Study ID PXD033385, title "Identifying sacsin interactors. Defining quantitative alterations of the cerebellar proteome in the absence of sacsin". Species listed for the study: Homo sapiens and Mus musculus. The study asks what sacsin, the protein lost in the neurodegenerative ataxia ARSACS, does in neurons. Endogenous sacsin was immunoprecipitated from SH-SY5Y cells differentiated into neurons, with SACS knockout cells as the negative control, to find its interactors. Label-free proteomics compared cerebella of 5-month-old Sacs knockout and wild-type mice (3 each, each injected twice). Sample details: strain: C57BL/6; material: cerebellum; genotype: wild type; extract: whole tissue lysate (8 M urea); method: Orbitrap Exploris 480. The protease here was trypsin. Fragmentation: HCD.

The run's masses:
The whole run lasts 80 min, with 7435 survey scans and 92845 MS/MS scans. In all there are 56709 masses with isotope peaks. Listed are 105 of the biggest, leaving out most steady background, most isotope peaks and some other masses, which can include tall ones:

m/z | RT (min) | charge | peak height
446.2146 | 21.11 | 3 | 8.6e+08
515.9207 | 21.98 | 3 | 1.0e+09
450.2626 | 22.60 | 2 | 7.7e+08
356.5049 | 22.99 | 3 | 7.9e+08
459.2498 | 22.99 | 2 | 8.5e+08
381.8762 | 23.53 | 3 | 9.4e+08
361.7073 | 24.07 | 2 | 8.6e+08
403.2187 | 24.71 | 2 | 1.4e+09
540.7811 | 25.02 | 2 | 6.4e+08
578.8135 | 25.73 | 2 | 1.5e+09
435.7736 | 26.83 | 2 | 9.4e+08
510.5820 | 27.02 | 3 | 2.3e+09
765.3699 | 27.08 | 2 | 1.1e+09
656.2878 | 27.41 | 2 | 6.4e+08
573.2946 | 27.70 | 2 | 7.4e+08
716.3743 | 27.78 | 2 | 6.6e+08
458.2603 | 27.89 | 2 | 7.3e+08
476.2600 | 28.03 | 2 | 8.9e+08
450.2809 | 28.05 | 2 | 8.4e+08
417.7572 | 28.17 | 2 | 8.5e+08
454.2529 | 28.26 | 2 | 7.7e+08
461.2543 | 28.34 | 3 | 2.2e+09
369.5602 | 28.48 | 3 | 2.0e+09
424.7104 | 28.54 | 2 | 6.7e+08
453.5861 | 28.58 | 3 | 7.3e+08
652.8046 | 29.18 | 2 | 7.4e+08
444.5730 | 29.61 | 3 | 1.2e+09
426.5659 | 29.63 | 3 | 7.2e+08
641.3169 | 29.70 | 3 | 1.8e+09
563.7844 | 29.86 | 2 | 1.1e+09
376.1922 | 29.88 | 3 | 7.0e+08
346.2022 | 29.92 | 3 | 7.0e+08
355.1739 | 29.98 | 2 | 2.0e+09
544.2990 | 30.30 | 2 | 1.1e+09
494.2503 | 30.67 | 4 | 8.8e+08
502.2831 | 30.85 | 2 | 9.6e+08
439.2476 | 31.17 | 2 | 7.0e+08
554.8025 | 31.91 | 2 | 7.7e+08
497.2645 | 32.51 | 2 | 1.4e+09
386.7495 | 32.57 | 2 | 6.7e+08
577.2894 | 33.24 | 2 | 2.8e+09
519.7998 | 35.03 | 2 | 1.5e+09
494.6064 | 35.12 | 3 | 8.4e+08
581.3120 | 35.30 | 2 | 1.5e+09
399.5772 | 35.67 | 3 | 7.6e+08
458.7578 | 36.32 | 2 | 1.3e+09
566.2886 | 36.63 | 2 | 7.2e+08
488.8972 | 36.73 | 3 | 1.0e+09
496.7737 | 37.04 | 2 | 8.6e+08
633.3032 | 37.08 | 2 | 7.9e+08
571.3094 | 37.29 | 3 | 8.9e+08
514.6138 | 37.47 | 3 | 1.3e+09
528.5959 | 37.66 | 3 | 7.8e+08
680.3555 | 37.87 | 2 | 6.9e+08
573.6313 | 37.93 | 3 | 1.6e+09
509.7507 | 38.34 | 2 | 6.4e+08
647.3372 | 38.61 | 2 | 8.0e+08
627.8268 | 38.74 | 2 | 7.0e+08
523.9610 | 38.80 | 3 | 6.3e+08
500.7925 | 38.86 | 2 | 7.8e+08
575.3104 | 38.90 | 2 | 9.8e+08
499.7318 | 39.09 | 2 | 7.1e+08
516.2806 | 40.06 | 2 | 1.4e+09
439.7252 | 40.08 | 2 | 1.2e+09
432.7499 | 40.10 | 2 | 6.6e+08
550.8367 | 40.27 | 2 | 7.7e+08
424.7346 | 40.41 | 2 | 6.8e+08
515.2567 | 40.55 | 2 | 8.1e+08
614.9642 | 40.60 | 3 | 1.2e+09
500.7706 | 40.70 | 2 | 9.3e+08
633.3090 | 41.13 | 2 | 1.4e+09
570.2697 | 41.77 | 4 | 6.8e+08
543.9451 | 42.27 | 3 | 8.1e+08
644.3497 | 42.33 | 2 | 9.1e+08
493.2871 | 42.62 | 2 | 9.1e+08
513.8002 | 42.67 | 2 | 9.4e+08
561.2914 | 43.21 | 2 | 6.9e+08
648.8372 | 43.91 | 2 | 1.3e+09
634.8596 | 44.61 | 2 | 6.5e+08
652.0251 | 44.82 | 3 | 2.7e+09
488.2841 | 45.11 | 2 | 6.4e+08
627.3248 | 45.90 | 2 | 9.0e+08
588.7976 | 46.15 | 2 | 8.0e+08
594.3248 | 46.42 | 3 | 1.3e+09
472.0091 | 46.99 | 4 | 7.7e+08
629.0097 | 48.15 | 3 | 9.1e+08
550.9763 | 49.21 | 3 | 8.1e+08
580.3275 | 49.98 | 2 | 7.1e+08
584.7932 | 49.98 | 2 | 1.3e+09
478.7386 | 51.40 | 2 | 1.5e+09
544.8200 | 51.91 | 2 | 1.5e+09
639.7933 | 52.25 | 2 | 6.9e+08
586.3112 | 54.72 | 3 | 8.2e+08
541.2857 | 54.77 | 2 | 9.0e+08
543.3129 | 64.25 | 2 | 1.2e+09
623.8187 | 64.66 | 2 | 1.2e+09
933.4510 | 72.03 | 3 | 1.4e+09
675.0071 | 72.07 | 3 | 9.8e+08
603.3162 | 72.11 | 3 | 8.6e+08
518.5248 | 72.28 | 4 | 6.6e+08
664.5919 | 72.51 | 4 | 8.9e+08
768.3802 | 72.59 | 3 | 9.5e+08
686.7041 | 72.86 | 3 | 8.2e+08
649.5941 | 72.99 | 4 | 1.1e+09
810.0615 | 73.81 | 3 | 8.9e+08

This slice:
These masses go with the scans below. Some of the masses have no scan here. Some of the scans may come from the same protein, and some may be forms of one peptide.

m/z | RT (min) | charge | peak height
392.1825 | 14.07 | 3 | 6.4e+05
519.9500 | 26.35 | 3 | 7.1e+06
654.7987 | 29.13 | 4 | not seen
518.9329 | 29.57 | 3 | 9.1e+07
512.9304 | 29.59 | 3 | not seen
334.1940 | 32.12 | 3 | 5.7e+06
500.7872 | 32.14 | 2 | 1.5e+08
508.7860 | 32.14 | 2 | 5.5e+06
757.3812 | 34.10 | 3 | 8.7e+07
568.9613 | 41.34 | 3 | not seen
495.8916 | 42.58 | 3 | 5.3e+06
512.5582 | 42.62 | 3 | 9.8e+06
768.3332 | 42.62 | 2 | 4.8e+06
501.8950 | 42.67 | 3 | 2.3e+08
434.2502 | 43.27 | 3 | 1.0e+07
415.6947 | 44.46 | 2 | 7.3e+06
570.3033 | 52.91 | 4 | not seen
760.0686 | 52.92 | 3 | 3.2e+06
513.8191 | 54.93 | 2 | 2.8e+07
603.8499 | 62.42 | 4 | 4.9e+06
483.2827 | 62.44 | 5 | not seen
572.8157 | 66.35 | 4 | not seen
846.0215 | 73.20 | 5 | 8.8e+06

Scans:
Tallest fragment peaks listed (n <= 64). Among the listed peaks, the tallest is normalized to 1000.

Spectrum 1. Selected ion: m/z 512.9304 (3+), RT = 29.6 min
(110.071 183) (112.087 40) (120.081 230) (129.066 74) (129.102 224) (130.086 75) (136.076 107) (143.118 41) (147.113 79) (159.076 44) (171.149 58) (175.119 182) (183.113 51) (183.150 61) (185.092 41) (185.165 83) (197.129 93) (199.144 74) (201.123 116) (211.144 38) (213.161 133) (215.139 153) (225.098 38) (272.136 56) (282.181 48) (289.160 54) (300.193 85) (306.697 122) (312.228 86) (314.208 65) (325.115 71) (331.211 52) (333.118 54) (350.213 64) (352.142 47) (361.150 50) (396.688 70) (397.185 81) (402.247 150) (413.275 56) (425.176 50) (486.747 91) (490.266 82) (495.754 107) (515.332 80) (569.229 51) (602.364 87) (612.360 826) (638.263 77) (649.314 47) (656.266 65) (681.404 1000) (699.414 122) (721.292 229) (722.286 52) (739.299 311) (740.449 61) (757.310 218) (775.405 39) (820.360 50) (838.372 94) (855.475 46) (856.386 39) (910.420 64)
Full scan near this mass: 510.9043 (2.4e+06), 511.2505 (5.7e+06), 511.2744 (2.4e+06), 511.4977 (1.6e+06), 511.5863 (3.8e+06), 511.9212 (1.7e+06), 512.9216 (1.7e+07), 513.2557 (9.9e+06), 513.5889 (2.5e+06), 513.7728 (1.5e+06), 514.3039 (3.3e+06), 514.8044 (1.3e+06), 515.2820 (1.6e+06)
Call: unidentified

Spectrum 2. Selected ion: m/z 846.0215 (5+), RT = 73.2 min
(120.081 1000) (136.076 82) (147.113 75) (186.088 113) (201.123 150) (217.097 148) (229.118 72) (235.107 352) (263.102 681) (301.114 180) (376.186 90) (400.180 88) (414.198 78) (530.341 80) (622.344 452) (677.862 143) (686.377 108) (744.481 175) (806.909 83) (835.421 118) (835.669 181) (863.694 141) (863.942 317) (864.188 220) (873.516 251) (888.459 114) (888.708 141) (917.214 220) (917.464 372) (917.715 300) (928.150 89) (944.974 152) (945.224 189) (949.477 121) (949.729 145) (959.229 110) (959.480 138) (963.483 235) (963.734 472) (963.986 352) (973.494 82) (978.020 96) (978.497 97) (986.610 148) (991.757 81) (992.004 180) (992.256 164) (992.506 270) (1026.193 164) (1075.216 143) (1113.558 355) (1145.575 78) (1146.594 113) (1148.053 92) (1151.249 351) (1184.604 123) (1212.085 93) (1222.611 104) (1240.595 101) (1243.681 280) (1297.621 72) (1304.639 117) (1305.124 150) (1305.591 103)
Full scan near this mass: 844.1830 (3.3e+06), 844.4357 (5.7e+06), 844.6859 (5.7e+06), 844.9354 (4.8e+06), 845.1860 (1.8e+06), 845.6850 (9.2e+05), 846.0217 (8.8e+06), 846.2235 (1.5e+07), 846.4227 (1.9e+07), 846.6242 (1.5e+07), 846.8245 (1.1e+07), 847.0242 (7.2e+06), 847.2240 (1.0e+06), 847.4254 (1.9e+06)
Call: FDLGQDVIDFTGHALALYRTDDYLDQPC(+57.02)LETINRIK [90%]
Annotated peaks: 120.081 is immonium F, 136.076 is immonium Y, 147.113 is y1, 186.088 is internal GQ, 201.123 is internal DL-CO, 229.118 is internal DL, 235.107 is a2, 263.102 is b2, 301.114 is internal GQD, 376.186 is b3, 400.180 is internal GQDV, 414.198 is internal DLGQ, 530.341 is y4, 622.344 is y10 2+, 677.862 is y11-NH3 2+, 686.377 is y11 2+, 744.481 is y6, 873.516 is y7, 888.459 is b8, 973.494 is y24 3+, 986.610 is y8, 992.506 is y25 3+, 1026.193 is y26 3+, 1075.216 is y27 3+, 1113.558 is y28 3+, 1151.249 is y29 3+, 1222.611 is y31 3+, 1243.681 is y10, 1305.124 is b23-H2O 2+, 1305.591 is b23-NH3 2+

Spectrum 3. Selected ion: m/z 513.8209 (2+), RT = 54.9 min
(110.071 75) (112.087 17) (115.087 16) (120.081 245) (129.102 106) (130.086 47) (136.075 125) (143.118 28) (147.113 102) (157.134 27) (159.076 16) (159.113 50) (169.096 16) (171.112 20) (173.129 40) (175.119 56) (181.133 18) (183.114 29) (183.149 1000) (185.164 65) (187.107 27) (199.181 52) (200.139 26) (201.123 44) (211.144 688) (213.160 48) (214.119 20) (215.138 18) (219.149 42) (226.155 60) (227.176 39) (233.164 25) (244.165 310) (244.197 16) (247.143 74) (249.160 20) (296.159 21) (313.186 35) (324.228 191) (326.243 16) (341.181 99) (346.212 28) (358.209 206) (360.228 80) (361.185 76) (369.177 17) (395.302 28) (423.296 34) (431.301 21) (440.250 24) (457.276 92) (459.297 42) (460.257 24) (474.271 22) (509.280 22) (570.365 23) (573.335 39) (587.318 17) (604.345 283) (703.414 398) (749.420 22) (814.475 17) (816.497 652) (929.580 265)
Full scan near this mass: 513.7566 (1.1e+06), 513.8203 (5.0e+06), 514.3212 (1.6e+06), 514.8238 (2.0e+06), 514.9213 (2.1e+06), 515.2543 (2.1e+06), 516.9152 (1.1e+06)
Call: PLLVFVNPK [99%]
Annotated peaks: 120.081 is immonium F, 129.102 is y1-H2O, 130.086 is y1-NH3, 147.113 is y1, 183.149 is a2, 185.164 is internal LV-CO, 199.181 is internal LL-CO, 211.144 is b2, 213.160 is internal LV, 214.119 is internal VN, 219.149 is internal VF-CO, 226.155 is y2-H2O, 227.176 is internal LL, 244.165 is y2, 247.143 is internal VF, 324.228 is b3, 326.243 is internal LLV, 341.181 is y3-NH3, 346.212 is internal VFV, 358.209 is y3, 360.228 is internal LVF, 361.185 is internal FVN, 395.302 is a4, 423.296 is b4, 440.250 is y4-NH3, 457.276 is y4, 459.297 is internal LVFV, 460.257 is internal VFVN, 570.365 is b5, 587.318 is y5-NH3, 604.345 is y5, 703.414 is y6, 816.497 is y7, 929.580 is y8

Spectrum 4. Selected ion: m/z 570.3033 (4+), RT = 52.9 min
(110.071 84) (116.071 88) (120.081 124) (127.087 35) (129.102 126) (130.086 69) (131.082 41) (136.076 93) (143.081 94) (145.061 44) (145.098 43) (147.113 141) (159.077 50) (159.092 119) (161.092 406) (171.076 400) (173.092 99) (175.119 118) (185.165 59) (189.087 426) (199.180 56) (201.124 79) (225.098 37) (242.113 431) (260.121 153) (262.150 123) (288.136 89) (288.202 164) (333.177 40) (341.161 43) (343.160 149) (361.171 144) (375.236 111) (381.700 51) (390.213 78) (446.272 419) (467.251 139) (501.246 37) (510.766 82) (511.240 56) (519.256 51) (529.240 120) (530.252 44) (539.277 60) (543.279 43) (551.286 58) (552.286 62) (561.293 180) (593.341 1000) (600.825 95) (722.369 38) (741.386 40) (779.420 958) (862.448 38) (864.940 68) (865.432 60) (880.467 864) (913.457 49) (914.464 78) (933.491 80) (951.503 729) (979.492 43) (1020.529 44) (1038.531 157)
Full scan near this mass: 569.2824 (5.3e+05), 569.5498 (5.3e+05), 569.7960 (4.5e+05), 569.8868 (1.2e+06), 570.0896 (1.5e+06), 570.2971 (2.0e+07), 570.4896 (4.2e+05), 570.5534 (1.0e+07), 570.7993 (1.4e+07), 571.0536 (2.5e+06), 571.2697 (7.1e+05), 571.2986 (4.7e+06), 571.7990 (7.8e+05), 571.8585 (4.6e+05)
Call: ILSHVEEGNVVQLDRWDLR [90%]
Annotated peaks: 110.071 is immonium H, 159.092 is immonium W, 175.119 is y1, 199.180 is a2, 288.202 is y2, 551.286 is y8 2+, 600.825 is y9 2+, 722.369 is y18 3+, 864.940 is y14 2+, 865.432 is b8, 914.464 is y15 2+, 979.492 is b9
Probably co-isolated: TSATWFALSR/2 at m/z 570.29, with 189.087 is b2, 260.121 is b3, 262.150 is y2, 361.171 is b4, 375.236 is y3, 446.272 is y4, 593.341 is y5, 779.420 is y6, 880.467 is y7, 951.503 is y8, 1038.531 is y9

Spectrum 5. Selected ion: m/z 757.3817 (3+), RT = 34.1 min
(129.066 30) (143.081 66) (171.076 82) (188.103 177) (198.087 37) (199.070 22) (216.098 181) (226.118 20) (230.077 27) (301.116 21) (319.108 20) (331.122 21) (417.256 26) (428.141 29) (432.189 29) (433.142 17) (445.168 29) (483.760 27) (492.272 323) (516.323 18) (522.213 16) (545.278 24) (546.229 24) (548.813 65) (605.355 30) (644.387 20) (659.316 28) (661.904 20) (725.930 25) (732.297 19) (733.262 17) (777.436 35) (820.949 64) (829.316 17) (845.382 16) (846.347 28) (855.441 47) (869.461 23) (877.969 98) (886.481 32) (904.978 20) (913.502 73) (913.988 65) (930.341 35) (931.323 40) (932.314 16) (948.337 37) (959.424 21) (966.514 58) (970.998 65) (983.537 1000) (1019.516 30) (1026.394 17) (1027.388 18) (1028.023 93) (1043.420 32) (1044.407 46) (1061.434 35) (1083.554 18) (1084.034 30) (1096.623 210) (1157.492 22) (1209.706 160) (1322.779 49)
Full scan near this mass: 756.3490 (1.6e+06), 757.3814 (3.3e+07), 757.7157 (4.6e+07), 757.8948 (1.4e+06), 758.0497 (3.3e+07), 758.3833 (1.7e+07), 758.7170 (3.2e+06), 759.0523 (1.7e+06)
Call: NTNDANSCQIIIPQNQVNRK [99%]
Annotated peaks: 188.103 is a2, 198.087 is b2-H2O, 199.070 is b2-NH3, 216.098 is b2, 226.118 is internal PQ, 230.077 is internal ND, 301.116 is internal NDA, 319.108 is internal SCQ, 331.122 is internal TND, 417.256 is y3, 428.141 is b4-NH3, 432.189 is internal SCQI, 445.168 is b4, 483.760 is y8-NH3 2+, 492.272 is y8 2+, 516.323 is y4, 548.813 is y9 2+, 605.355 is y10 2+, 644.387 is y5, 661.904 is y11 2+, 725.930 is y12 2+, 777.436 is y13 2+, 820.949 is y14 2+, 869.461 is y7-NH3, 877.969 is y15 2+, 886.481 is y7, 904.978 is y16-NH3 2+, 913.502 is y16 2+, 930.341 is b9-H2O, 931.323 is b9-NH3, 948.337 is b9, 966.514 is y8-NH3, 970.998 is y17 2+, 983.537 is y8, 1019.516 is y18-NH3 2+, 1028.023 is y18 2+, 1043.420 is b10-H2O, 1044.407 is b10-NH3, 1061.434 is b10, 1096.623 is y9, 1157.492 is b11-NH3, 1209.706 is y10, 1322.779 is y11

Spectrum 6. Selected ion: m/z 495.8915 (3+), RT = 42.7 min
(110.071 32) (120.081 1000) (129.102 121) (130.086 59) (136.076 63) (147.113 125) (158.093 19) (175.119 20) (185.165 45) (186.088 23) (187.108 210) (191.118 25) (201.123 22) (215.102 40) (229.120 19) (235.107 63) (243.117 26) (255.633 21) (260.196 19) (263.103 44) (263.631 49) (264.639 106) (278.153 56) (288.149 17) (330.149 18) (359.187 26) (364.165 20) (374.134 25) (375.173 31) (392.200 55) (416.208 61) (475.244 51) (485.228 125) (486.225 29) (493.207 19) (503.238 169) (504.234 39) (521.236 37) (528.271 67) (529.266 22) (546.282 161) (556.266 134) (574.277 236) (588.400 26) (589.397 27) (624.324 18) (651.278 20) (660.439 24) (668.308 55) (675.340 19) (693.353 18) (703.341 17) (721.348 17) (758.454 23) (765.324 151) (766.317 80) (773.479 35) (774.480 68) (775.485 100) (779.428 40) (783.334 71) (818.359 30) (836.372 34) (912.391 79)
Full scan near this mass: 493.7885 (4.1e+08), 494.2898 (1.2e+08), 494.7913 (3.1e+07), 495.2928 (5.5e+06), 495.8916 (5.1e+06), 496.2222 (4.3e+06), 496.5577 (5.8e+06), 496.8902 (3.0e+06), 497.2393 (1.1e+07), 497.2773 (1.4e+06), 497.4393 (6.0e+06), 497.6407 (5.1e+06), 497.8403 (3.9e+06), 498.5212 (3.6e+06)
Call: RMAGSAFD(-18.01)FENMK [85%]; or something else [15%]
Annotated peaks: 120.081 is immonium F, 129.102 is y1-H2O, 130.086 is y1-NH3, 147.113 is y1, 243.117 is b5-H2O 2+, 278.153 is y2, 288.149 is b2, 359.187 is b3, 374.134 is internal D(-18.01)FE, 375.173 is y3-NH3, 392.200 is y3, 416.208 is b4, 475.244 is a5, 485.228 is b5-H2O, 503.238 is b5, 521.236 is y4, 546.282 is a6, 556.266 is b6-H2O, 574.277 is b6, 651.278 is y5-NH3, 668.308 is y5, 693.353 is a7, 703.341 is b7-H2O, 721.348 is b7, 765.324 is y6, 818.359 is b8, 912.391 is y7

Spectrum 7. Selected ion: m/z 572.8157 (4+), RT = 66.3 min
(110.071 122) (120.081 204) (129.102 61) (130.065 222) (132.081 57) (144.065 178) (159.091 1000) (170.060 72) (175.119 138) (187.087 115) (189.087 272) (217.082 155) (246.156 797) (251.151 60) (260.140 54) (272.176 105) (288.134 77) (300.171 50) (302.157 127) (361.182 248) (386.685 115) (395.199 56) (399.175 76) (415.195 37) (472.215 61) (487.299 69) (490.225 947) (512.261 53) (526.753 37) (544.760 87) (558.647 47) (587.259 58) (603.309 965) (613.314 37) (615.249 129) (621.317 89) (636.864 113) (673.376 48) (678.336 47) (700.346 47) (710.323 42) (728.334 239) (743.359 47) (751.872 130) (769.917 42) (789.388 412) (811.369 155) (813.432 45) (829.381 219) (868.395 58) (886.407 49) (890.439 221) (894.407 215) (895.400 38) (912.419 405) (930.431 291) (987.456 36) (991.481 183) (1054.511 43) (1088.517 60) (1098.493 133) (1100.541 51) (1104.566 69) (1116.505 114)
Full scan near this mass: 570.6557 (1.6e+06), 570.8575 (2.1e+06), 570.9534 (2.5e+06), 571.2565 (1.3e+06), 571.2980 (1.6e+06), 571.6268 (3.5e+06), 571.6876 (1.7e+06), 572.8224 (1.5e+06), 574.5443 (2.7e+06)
Call: WLIHLSPGFKLDHAWAGIAR [90%]
Annotated peaks: 110.071 is immonium H, 120.081 is immonium F, 159.091 is immonium W, 175.119 is y1, 246.156 is y2, 272.176 is a2, 300.171 is b2, 487.299 is y5, 673.376 is y6, 769.917 is y14 2+, 813.432 is y15 2+
Probably co-isolated: DTFNHLTTWLEDAR/3 at m/z 573.61, with 217.082 is b2, 361.182 is y3, 490.225 is y4, 603.309 is y5, 615.249 is b5, 728.334 is b6, 789.388 is y6, 829.381 is b7, 890.439 is y7, 930.431 is b8, 991.481 is y8, 1104.566 is y9, 1116.505 is b9

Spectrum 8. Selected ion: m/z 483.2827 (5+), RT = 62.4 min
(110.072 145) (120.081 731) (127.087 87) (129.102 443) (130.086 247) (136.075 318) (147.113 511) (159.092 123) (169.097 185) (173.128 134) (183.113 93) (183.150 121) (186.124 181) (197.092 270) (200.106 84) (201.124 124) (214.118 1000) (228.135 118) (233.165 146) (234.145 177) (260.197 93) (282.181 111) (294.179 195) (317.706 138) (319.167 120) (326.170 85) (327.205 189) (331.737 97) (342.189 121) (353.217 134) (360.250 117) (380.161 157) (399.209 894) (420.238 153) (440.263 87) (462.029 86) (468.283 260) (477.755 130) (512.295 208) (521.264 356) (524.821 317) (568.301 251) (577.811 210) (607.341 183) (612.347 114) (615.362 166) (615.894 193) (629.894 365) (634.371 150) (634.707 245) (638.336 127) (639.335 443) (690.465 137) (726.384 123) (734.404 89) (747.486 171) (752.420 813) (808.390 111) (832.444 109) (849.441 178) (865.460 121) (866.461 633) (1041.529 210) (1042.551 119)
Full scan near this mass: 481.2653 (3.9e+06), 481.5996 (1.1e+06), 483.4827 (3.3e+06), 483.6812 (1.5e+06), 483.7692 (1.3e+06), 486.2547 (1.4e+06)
Call: RQGGLGPIRIPLLSDLNHQISK [99%]
Annotated peaks: 110.072 is immonium H, 129.102 is y1-H2O, 130.086 is y1-NH3, 147.113 is y1, 200.106 is b4 2+, 228.135 is internal GGL, 234.145 is y2, 342.189 is b3, 399.209 is b4, 420.238 is y7 2+, 468.283 is b9 2+, 477.755 is y8 2+, 512.295 is b5, 521.264 is y9 2+, 524.821 is b10 2+, 577.811 is y10 2+, 612.347 is y5, 615.362 is y16 3+, 629.894 is b12 2+, 634.371 is y17 3+, 634.707 is y17 3+ isotope, 690.465 is internal PIRIPL, 726.384 is y6, 1041.529 is y9

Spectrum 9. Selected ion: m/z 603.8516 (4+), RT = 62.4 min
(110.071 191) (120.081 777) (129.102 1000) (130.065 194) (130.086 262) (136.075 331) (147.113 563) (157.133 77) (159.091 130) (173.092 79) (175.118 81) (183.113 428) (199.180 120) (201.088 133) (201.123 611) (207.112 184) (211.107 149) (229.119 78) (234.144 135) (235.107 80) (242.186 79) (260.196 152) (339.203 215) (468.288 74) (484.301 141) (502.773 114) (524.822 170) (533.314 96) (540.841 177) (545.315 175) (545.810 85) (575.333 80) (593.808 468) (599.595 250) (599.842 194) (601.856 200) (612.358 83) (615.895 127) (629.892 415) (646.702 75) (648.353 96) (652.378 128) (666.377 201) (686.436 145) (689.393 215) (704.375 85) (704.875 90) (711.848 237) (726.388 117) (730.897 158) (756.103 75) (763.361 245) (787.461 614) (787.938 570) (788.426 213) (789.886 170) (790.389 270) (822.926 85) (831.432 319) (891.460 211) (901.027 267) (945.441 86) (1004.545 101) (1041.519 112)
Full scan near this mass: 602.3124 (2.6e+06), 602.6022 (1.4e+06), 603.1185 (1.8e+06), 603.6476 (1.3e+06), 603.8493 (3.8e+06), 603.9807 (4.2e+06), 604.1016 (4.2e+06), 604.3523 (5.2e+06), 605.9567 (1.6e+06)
Same neutral mass as scan 8, at another charge and at about the same time. Recurring here: scan 8's b9 2+, b10 2+, b12 2+, y1, y2, y5, y6 and y9.
Call: RQGGLGPIRIPLLSDLNHQISK [99%]
Annotated peaks: 110.071 is immonium H, 129.102 is y1-H2O, 130.086 is y1-NH3, 147.113 is y1, 234.144 is y2, 468.288 is b9 2+, 524.822 is b10 2+, 545.315 is y14 3+, 599.595 is p-NH3 4+, 599.842 is p-NH3 4+ isotope, 612.358 is y5, 629.892 is b12 2+, 646.702 is b18 3+, 648.353 is b7-H2O, 666.377 is b7, 686.436 is b13 2+, 689.393 is b19 3+, 726.388 is y6, 730.897 is y13-NH3 2+, 756.103 is b21 3+, 787.461 is b15 2+, 901.027 is b17 2+, 1041.519 is y9

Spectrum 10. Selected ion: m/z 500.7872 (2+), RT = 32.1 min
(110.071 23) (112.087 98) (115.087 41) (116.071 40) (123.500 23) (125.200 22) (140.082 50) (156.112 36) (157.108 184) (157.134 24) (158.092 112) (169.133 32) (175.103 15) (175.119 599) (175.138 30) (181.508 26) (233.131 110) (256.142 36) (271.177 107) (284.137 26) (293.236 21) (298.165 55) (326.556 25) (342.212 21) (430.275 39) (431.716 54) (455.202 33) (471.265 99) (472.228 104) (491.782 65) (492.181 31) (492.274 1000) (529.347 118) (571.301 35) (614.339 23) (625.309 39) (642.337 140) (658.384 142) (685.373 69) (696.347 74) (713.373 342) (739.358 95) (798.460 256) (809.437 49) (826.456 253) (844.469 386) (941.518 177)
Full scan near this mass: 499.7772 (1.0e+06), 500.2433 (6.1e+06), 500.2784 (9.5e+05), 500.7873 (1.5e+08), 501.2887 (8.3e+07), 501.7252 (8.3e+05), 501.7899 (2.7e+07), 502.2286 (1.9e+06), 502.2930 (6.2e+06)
Call: RWEVAALR [99%]
Annotated peaks: 112.087 is immonium R-NH3, 157.108 is y1-H2O, 158.092 is y1-NH3, 175.119 is y1, 271.177 is y2-NH3, 342.212 is y3-NH3, 430.275 is y4, 455.202 is b3-NH3, 472.228 is b3, 491.782 is p-H2O 2+, 492.274 is p-NH3 2+, 529.347 is y5, 571.301 is b4, 614.339 is a5, 625.309 is b5-NH3, 642.337 is b5, 658.384 is y6, 685.373 is a6, 696.347 is b6-NH3, 713.373 is b6, 798.460 is a7, 809.437 is b7-NH3, 826.456 is b7, 844.469 is y7

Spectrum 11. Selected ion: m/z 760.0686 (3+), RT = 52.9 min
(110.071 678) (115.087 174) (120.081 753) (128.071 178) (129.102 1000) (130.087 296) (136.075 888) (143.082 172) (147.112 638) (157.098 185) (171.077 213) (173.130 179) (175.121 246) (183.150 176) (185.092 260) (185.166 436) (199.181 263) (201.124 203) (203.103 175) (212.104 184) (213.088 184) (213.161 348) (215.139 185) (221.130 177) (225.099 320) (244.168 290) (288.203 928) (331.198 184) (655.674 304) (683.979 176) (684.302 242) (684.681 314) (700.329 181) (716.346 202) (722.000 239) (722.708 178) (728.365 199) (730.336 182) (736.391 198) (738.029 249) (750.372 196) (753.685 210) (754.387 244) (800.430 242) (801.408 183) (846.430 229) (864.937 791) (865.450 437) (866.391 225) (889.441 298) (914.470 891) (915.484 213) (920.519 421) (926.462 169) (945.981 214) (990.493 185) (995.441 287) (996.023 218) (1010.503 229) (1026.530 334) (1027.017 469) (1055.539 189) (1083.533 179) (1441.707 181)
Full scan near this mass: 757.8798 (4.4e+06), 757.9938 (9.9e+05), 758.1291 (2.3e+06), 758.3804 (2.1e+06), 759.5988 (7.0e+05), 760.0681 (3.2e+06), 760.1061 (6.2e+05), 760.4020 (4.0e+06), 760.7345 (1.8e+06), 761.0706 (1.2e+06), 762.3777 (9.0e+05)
Same neutral mass as scan 4, in a different charge state and at about the same time. The peaks in common include scan 4's b8, y1, y2, y14 2+ and y15 2+.
Call: ILSHVEEGNVVQLDRWDLR [90%]
Annotated peaks: 110.071 is immonium H, 175.121 is y1, 199.181 is a2, 288.203 is y2, 655.674 is y16 3+, 754.387 is p-NH3 3+, 800.430 is y13 2+, 864.937 is y14 2+, 865.450 is b8, 914.470 is y15 2+, 996.023 is b17 2+, 1026.530 is y17 2+

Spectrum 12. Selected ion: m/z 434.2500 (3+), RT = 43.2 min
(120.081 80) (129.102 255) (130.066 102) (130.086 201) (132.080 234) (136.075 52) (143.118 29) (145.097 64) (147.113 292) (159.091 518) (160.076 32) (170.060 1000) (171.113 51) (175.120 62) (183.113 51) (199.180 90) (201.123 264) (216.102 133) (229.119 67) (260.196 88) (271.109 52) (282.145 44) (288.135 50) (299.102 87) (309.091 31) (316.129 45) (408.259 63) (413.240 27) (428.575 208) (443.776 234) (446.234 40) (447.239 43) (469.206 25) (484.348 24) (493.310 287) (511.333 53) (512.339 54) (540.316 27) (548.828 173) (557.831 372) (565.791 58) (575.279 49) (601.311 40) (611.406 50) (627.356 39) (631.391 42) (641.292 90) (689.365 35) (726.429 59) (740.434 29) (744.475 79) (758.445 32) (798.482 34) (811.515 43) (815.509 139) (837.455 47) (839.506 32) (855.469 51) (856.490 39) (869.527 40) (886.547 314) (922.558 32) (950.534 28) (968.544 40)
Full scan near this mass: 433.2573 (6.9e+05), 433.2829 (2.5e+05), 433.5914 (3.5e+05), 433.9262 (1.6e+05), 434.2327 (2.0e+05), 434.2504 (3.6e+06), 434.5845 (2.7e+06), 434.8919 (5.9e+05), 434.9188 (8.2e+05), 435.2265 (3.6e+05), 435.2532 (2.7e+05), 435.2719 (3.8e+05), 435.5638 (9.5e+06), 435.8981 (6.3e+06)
Call: WEVAALRSQLK [99%]
Annotated peaks: 129.102 is y1-H2O, 130.086 is y1-NH3, 143.118 is internal VA-CO, 147.113 is y1, 159.091 is immonium W, 171.113 is internal VA, 201.123 is internal EV-CO, 229.119 is internal EV, 260.196 is y2, 288.135 is a2, 316.129 is b2, 408.259 is y7 2+, 428.575 is p-NH3 3+, 443.776 is y8 2+, 493.310 is y9 2+, 548.828 is y10-H2O 2+, 557.831 is y10 2+, 631.391 is y5, 744.475 is y6, 798.482 is y7-NH3, 815.509 is y7, 869.527 is y8-NH3, 886.547 is y8

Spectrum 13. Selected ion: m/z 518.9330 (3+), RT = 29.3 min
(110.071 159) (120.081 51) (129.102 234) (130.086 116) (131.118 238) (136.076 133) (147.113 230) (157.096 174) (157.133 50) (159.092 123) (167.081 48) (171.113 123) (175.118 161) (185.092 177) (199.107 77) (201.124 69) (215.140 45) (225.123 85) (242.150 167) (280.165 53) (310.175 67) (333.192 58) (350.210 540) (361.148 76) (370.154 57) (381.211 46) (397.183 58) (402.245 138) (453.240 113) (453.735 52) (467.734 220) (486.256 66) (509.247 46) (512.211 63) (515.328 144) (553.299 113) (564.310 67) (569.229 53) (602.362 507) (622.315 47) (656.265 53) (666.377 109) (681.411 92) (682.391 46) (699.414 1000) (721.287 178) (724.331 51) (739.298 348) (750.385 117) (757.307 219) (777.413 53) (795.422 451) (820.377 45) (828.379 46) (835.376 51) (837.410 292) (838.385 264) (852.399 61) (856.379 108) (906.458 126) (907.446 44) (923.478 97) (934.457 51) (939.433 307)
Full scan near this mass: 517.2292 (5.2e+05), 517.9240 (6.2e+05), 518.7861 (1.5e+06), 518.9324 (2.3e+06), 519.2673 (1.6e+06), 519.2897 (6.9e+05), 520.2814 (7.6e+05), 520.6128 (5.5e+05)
Call: GTEHSGSTVPSILNR [99%]
Annotated peaks: 110.071 is immonium H, 157.096 is internal PS-CO, 167.081 is internal PS-H2O, 175.118 is y1, 185.092 is internal PS, 201.124 is internal TV, 350.210 is y6 2+, 370.154 is b8-H2O 2+, 402.245 is y3, 512.211 is b5, 515.328 is y4, 569.229 is b6, 602.362 is y5, 656.265 is b7, 681.411 is y6-H2O, 682.391 is y6-NH3, 699.414 is y6, 739.298 is b8-H2O, 757.307 is b8, 828.379 is a9, 856.379 is b9
Probably co-isolated: LQELTAAYK/2 at m/z 518.79, with 147.113 is y1, 242.150 is b2, 310.175 is y2, 381.211 is y3, 553.299 is y5, 666.377 is y6, 795.422 is y7, 923.478 is y8

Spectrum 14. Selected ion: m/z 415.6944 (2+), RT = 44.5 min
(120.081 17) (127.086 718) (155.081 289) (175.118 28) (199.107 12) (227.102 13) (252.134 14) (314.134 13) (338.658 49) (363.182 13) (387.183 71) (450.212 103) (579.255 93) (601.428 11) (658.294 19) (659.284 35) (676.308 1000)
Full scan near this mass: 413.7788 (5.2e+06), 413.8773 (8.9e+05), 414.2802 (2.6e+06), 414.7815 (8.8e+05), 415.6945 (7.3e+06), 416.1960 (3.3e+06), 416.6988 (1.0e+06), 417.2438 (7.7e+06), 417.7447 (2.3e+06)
Call: GPPESMGR [99%]
Annotated peaks: 127.086 is a2, 155.081 is b2, 175.118 is y1, 199.107 is internal PE-CO, 227.102 is internal PE, 252.134 is b3, 314.134 is internal PES, 338.658 is y6 2+, 363.182 is y3, 387.183 is y7 2+, 450.212 is y4, 579.255 is y5, 658.294 is y6-H2O, 659.284 is y6-NH3, 676.308 is y6

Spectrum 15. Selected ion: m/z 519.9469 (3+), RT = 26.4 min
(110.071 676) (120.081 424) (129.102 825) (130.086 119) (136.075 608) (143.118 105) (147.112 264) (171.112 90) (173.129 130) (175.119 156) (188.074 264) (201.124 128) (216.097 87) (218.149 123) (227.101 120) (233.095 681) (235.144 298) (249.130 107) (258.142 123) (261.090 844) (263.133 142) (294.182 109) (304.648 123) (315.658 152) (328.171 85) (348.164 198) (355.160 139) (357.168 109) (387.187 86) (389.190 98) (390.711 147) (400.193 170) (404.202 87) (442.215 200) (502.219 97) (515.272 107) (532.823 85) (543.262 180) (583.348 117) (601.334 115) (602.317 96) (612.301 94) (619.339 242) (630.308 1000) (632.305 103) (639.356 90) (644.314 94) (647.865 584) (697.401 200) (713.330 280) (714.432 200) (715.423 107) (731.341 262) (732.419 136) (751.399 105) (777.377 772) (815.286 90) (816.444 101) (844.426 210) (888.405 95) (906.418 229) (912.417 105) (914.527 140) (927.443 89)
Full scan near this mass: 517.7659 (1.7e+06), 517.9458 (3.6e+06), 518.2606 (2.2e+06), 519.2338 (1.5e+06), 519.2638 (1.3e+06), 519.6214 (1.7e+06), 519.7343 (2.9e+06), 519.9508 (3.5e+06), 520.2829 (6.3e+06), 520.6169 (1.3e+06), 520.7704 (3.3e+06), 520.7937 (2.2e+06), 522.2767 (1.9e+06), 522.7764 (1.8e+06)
Call: unknown

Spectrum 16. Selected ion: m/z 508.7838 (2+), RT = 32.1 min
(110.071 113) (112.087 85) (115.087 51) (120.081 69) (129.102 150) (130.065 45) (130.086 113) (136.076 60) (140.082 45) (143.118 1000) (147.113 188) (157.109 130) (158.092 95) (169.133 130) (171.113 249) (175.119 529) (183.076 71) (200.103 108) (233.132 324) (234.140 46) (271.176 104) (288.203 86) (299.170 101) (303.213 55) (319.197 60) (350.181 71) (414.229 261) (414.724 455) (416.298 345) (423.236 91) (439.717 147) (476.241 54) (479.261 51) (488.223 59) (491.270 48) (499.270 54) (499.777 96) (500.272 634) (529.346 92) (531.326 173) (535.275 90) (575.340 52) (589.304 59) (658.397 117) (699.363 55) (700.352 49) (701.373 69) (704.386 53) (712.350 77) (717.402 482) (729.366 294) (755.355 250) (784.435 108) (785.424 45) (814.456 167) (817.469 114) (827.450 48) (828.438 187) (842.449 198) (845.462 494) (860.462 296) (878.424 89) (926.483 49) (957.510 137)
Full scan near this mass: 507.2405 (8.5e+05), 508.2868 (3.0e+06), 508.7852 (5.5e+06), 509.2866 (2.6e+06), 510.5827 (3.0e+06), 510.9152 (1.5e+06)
Relative to scan 10, this peptide measures about 15.99 Da heavier. Recurring here: scan 10's y1 and y5. Moved by the same mass: that scan's b3 to 488.223, b6 to 729.366, b7 to 842.449, y7 to 860.462.
Call: RW(+15.99)EVAALR [75%]; or something else [25%]
Annotated peaks: 112.087 is immonium R-NH3, 157.109 is y1-H2O, 158.092 is y1-NH3, 175.119 is y1, 271.176 is y2-NH3, 288.203 is y2, 488.223 is b3, 499.777 is p-H2O 2+, 500.272 is p-NH3 2+, 529.346 is y5, 701.373 is a6, 729.366 is b6, 814.456 is a7, 842.449 is b7, 860.462 is y7

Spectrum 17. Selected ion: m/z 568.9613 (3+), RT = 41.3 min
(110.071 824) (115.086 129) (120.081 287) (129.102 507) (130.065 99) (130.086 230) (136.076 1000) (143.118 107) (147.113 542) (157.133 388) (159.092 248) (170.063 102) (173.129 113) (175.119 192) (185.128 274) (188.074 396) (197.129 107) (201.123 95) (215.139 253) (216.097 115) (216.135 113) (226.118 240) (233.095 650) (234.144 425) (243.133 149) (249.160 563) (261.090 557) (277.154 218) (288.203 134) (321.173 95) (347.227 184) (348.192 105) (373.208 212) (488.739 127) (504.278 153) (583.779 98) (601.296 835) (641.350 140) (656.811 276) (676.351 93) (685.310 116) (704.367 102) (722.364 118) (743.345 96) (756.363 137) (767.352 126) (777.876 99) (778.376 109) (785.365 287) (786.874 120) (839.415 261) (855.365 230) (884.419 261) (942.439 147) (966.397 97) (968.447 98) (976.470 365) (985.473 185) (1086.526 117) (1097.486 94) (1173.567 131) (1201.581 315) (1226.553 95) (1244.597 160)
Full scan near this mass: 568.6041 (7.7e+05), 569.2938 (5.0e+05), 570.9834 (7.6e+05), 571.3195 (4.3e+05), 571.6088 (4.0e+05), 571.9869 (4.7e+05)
Call: YIAIASTTVET(-18.01)AEPEK [50%]; or YIAIASTTVETAE(-18.01)PEK [20%]; or YIAIASTTVE(-18.01)TAEPEK [20%]
Annotated peaks for the leading candidate: 129.102 is y1-H2O, 130.065 is y2-NH3 2+, 130.086 is y1-NH3, 136.076 is immonium Y, 147.113 is y1, 249.160 is a2, 277.154 is b2, 348.192 is b3, 373.208 is y3, 767.352 is y7-H2O, 785.365 is y7, 968.447 is y9-NH3, 985.473 is y9, 1086.526 is y10, 1173.567 is y11, 1244.597 is y12

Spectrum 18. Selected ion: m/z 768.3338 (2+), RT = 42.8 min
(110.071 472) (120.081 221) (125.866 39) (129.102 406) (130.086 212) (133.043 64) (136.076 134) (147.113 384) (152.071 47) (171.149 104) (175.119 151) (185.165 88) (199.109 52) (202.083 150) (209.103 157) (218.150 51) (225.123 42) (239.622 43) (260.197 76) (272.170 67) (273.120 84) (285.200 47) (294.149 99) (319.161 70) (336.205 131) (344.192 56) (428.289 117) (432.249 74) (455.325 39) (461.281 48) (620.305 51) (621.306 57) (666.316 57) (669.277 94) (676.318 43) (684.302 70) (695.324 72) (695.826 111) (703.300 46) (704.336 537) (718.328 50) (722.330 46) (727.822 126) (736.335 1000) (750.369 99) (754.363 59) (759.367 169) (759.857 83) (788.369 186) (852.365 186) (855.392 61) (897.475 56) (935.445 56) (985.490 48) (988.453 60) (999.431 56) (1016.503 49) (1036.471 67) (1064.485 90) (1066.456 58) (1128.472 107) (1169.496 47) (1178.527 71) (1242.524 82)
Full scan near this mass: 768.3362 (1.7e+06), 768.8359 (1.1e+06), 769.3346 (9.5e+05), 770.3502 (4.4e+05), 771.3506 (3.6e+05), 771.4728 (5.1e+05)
Call: RM(+15.99)AGSAFDFENM(+15.99)K [90%]
Annotated peaks: 120.081 is immonium F, 129.102 is y1-H2O, 130.086 is y1-NH3, 147.113 is y1, 294.149 is y2, 344.192 is y3-CH4SO, 620.305 is y5-CH4SO, 684.302 is y5, 736.335 is p-CH4SO 2+, 788.369 is b8-CH4SO, 852.365 is b8, 999.431 is b9, 1128.472 is b10, 1178.527 is b11-CH4SO, 1242.524 is b11

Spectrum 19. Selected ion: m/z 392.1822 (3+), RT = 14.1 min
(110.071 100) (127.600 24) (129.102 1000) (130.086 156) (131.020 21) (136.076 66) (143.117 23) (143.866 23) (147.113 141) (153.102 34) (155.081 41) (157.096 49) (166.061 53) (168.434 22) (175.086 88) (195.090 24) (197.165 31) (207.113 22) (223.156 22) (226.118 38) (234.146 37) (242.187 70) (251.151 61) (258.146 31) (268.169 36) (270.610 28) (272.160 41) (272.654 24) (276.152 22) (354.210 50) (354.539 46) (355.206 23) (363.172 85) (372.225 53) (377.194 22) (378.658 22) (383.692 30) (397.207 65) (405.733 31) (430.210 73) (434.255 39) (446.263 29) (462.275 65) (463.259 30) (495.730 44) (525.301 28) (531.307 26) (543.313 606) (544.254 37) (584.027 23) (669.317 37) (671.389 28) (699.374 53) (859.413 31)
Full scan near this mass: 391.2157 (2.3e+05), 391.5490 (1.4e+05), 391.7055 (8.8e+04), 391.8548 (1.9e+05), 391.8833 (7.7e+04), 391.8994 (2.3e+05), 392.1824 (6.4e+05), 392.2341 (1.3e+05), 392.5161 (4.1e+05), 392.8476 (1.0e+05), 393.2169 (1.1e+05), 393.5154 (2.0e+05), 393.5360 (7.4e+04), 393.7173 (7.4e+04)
Call: SPMC(+57.02)HQLSSK [99%]
Annotated peaks: 110.071 is immonium H, 129.102 is y1-H2O, 130.086 is y1-NH3, 147.113 is y1, 157.096 is a2, 234.146 is y2, 272.654 is y5-H2O 2+, 363.172 is y9 3+, 430.210 is y7 2+, 434.255 is y4, 495.730 is y8 2+, 544.254 is y9 2+, 699.374 is y6, 859.413 is y7

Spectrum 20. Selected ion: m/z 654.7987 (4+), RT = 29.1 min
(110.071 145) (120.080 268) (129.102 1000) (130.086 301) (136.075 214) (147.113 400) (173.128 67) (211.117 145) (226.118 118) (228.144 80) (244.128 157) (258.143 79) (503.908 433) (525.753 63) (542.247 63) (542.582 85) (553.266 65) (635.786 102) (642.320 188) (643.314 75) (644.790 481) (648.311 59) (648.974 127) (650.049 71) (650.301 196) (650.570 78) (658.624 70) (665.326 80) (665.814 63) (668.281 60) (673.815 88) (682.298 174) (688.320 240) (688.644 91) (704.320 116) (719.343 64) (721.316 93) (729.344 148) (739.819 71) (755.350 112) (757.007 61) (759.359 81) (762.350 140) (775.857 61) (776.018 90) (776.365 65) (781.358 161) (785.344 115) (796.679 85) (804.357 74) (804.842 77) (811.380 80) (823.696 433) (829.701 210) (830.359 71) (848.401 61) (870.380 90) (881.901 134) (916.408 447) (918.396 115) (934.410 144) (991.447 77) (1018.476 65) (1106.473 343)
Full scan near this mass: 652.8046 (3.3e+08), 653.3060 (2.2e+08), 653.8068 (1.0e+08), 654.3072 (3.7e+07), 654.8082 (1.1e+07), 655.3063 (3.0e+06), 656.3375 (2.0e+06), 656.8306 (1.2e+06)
Call: ARPTTDSFDDYPPRRGDDSFGDK at M+1 [99%]
Annotated peaks: 120.080 is immonium F, 129.102 is y1-H2O, 130.086 is y1-NH3, 136.075 is immonium Y, 147.113 is y1, 211.117 is b2-NH3, 228.144 is b2, 244.128 is y2-H2O, 503.908 is y13 3+, 542.247 is y14 3+, 542.582 is y14 3+ isotope, 553.266 is y5, 642.320 is b6, 650.049 is p-H2O 4+, 650.301 is p-NH3 4+, 658.624 is y17 3+, 668.281 is y6, 673.815 is y12 2+, 688.320 is b18 3+, 729.344 is b7, 755.350 is y13 2+, 785.344 is b21 3+, 796.679 is y21 3+, 804.357 is y14-NH3 2+, 823.696 is b22 3+, 870.380 is y15 2+, 991.447 is b9, 1106.473 is b10

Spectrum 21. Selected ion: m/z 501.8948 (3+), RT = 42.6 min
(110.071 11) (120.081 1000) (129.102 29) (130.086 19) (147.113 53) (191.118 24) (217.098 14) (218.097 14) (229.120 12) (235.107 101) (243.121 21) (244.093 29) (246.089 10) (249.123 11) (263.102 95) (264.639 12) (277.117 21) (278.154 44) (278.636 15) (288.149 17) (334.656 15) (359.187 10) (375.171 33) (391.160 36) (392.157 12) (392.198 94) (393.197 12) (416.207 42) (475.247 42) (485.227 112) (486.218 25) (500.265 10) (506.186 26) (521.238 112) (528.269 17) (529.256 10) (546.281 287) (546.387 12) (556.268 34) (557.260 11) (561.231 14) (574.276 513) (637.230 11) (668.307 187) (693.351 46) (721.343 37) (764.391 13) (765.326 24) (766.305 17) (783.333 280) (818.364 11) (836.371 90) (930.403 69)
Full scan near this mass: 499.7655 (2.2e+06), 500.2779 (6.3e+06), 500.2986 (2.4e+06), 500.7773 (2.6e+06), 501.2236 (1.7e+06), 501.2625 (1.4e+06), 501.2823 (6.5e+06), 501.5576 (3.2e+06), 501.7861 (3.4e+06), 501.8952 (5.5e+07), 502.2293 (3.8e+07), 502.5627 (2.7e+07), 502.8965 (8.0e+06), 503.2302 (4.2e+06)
Compared with scan 6, this peptide measures about 18.01 Da heavier. Shared peaks include scan 6's b4, b6, b7, y1, y2, y3, y4 and y5. Moved by the same mass: that scan's b8 to 836.371, y6 to 783.333, y7 to 930.403.
Call: RMAGSAFDFENMK [99%]
Annotated peaks: 120.081 is immonium F, 129.102 is y1-H2O, 130.086 is y1-NH3, 147.113 is y1, 218.097 is internal NM-CO, 235.107 is internal FD-CO, 243.121 is b5-H2O 2+, 244.093 is internal EN, 246.089 is internal NM, 249.123 is internal FE-CO, 263.102 is internal FD, 277.117 is internal FE, 278.154 is y2, 278.636 is b6-H2O 2+, 288.149 is b2, 334.656 is y5 2+, 359.187 is b3, 375.171 is y3-NH3, 391.160 is internal FEN, 392.198 is y3, 416.207 is b4, 485.227 is b5-H2O, 486.218 is b5-NH3, 506.186 is internal DFEN, 521.238 is y4, 546.281 is a6, 556.268 is b6-H2O, 574.276 is b6, 668.307 is y5, 693.351 is a7, 721.343 is b7, 765.326 is y6-H2O, 766.305 is y6-NH3, 783.333 is y6, 818.364 is b8-H2O, 836.371 is b8, 930.403 is y7

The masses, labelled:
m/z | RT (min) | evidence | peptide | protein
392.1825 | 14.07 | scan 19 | SPMC(+57.02)HQLSSK | Dgkz
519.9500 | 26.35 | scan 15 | unknown | -
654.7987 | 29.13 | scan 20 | ARPTTDSFDDYPPRRGDDSFGDK at M+1 | Eif4b
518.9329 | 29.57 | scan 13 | GTEHSGSTVPSILNR | Atp6v0a1
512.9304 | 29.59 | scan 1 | unknown | -
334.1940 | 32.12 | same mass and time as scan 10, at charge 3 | RWEVAALR | Uqcrc2
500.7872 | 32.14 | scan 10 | RWEVAALR | Uqcrc2
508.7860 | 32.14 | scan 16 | RW(+15.99)EVAALR (uncertain) | Uqcrc2, if the peptide is right
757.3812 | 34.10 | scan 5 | NTNDANSCQIIIPQNQVNRK | Gdi1 (or a close relative)
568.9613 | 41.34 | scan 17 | YIAIASTTVET(-18.01)AEPEK (site uncertain) | Gdi1
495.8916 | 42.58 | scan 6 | RMAGSAFD(-18.01)FENMK | Gdi1
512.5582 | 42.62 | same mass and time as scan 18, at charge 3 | RM(+15.99)AGSAFDFENM(+15.99)K | Gdi1
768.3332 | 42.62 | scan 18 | RM(+15.99)AGSAFDFENM(+15.99)K | Gdi1
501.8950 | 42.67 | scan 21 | RMAGSAFDFENMK | Gdi1
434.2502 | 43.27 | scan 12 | WEVAALRSQLK | Uqcrc2
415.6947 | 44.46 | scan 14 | GPPESMGR | Gdi1
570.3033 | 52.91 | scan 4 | ILSHVEEGNVVQLDRWDLR | Dgkz
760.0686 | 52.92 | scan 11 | ILSHVEEGNVVQLDRWDLR | Dgkz
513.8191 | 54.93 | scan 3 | PLLVFVNPK | Dgkz (or a close relative)
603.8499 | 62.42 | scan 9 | RQGGLGPIRIPLLSDLNHQISK | Prdx4
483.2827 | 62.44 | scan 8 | RQGGLGPIRIPLLSDLNHQISK | Prdx4
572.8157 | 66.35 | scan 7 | WLIHLSPGFKLDHAWAGIAR | Bles03
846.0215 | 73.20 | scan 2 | FDLGQDVIDFTGHALALYRTDDYLDQPC(+57.02)LETINRIK | Gdi1

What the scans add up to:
- Scans 2, 5, 6, 14, 17, 18 and 21: 5 peptides of Rab GDP dissociation inhibitor alpha (Gdi1, P50396). These scans cover residues 61-68, 175-210, 310-329, 349-364 and 423-435 of its 447 residues. 1 of the peptides could also come from a close relative.
- Scans 3, 4, 11 and 19: 3 peptides of Diacylglycerol kinase zeta (Dgkz, Q80UP3). These scans cover residues 296-304, 405-423 and 706-715 of its 929 residues. 1 of the peptides could also come from a close relative.
- Scans 10 and 12: 2 peptides of Cytochrome b-c1 complex subunit 2, mitochondrial (Uqcrc2, Q9DB77). These scans cover residues 148-159 of its 453 residues. Scan 16 may belong here too.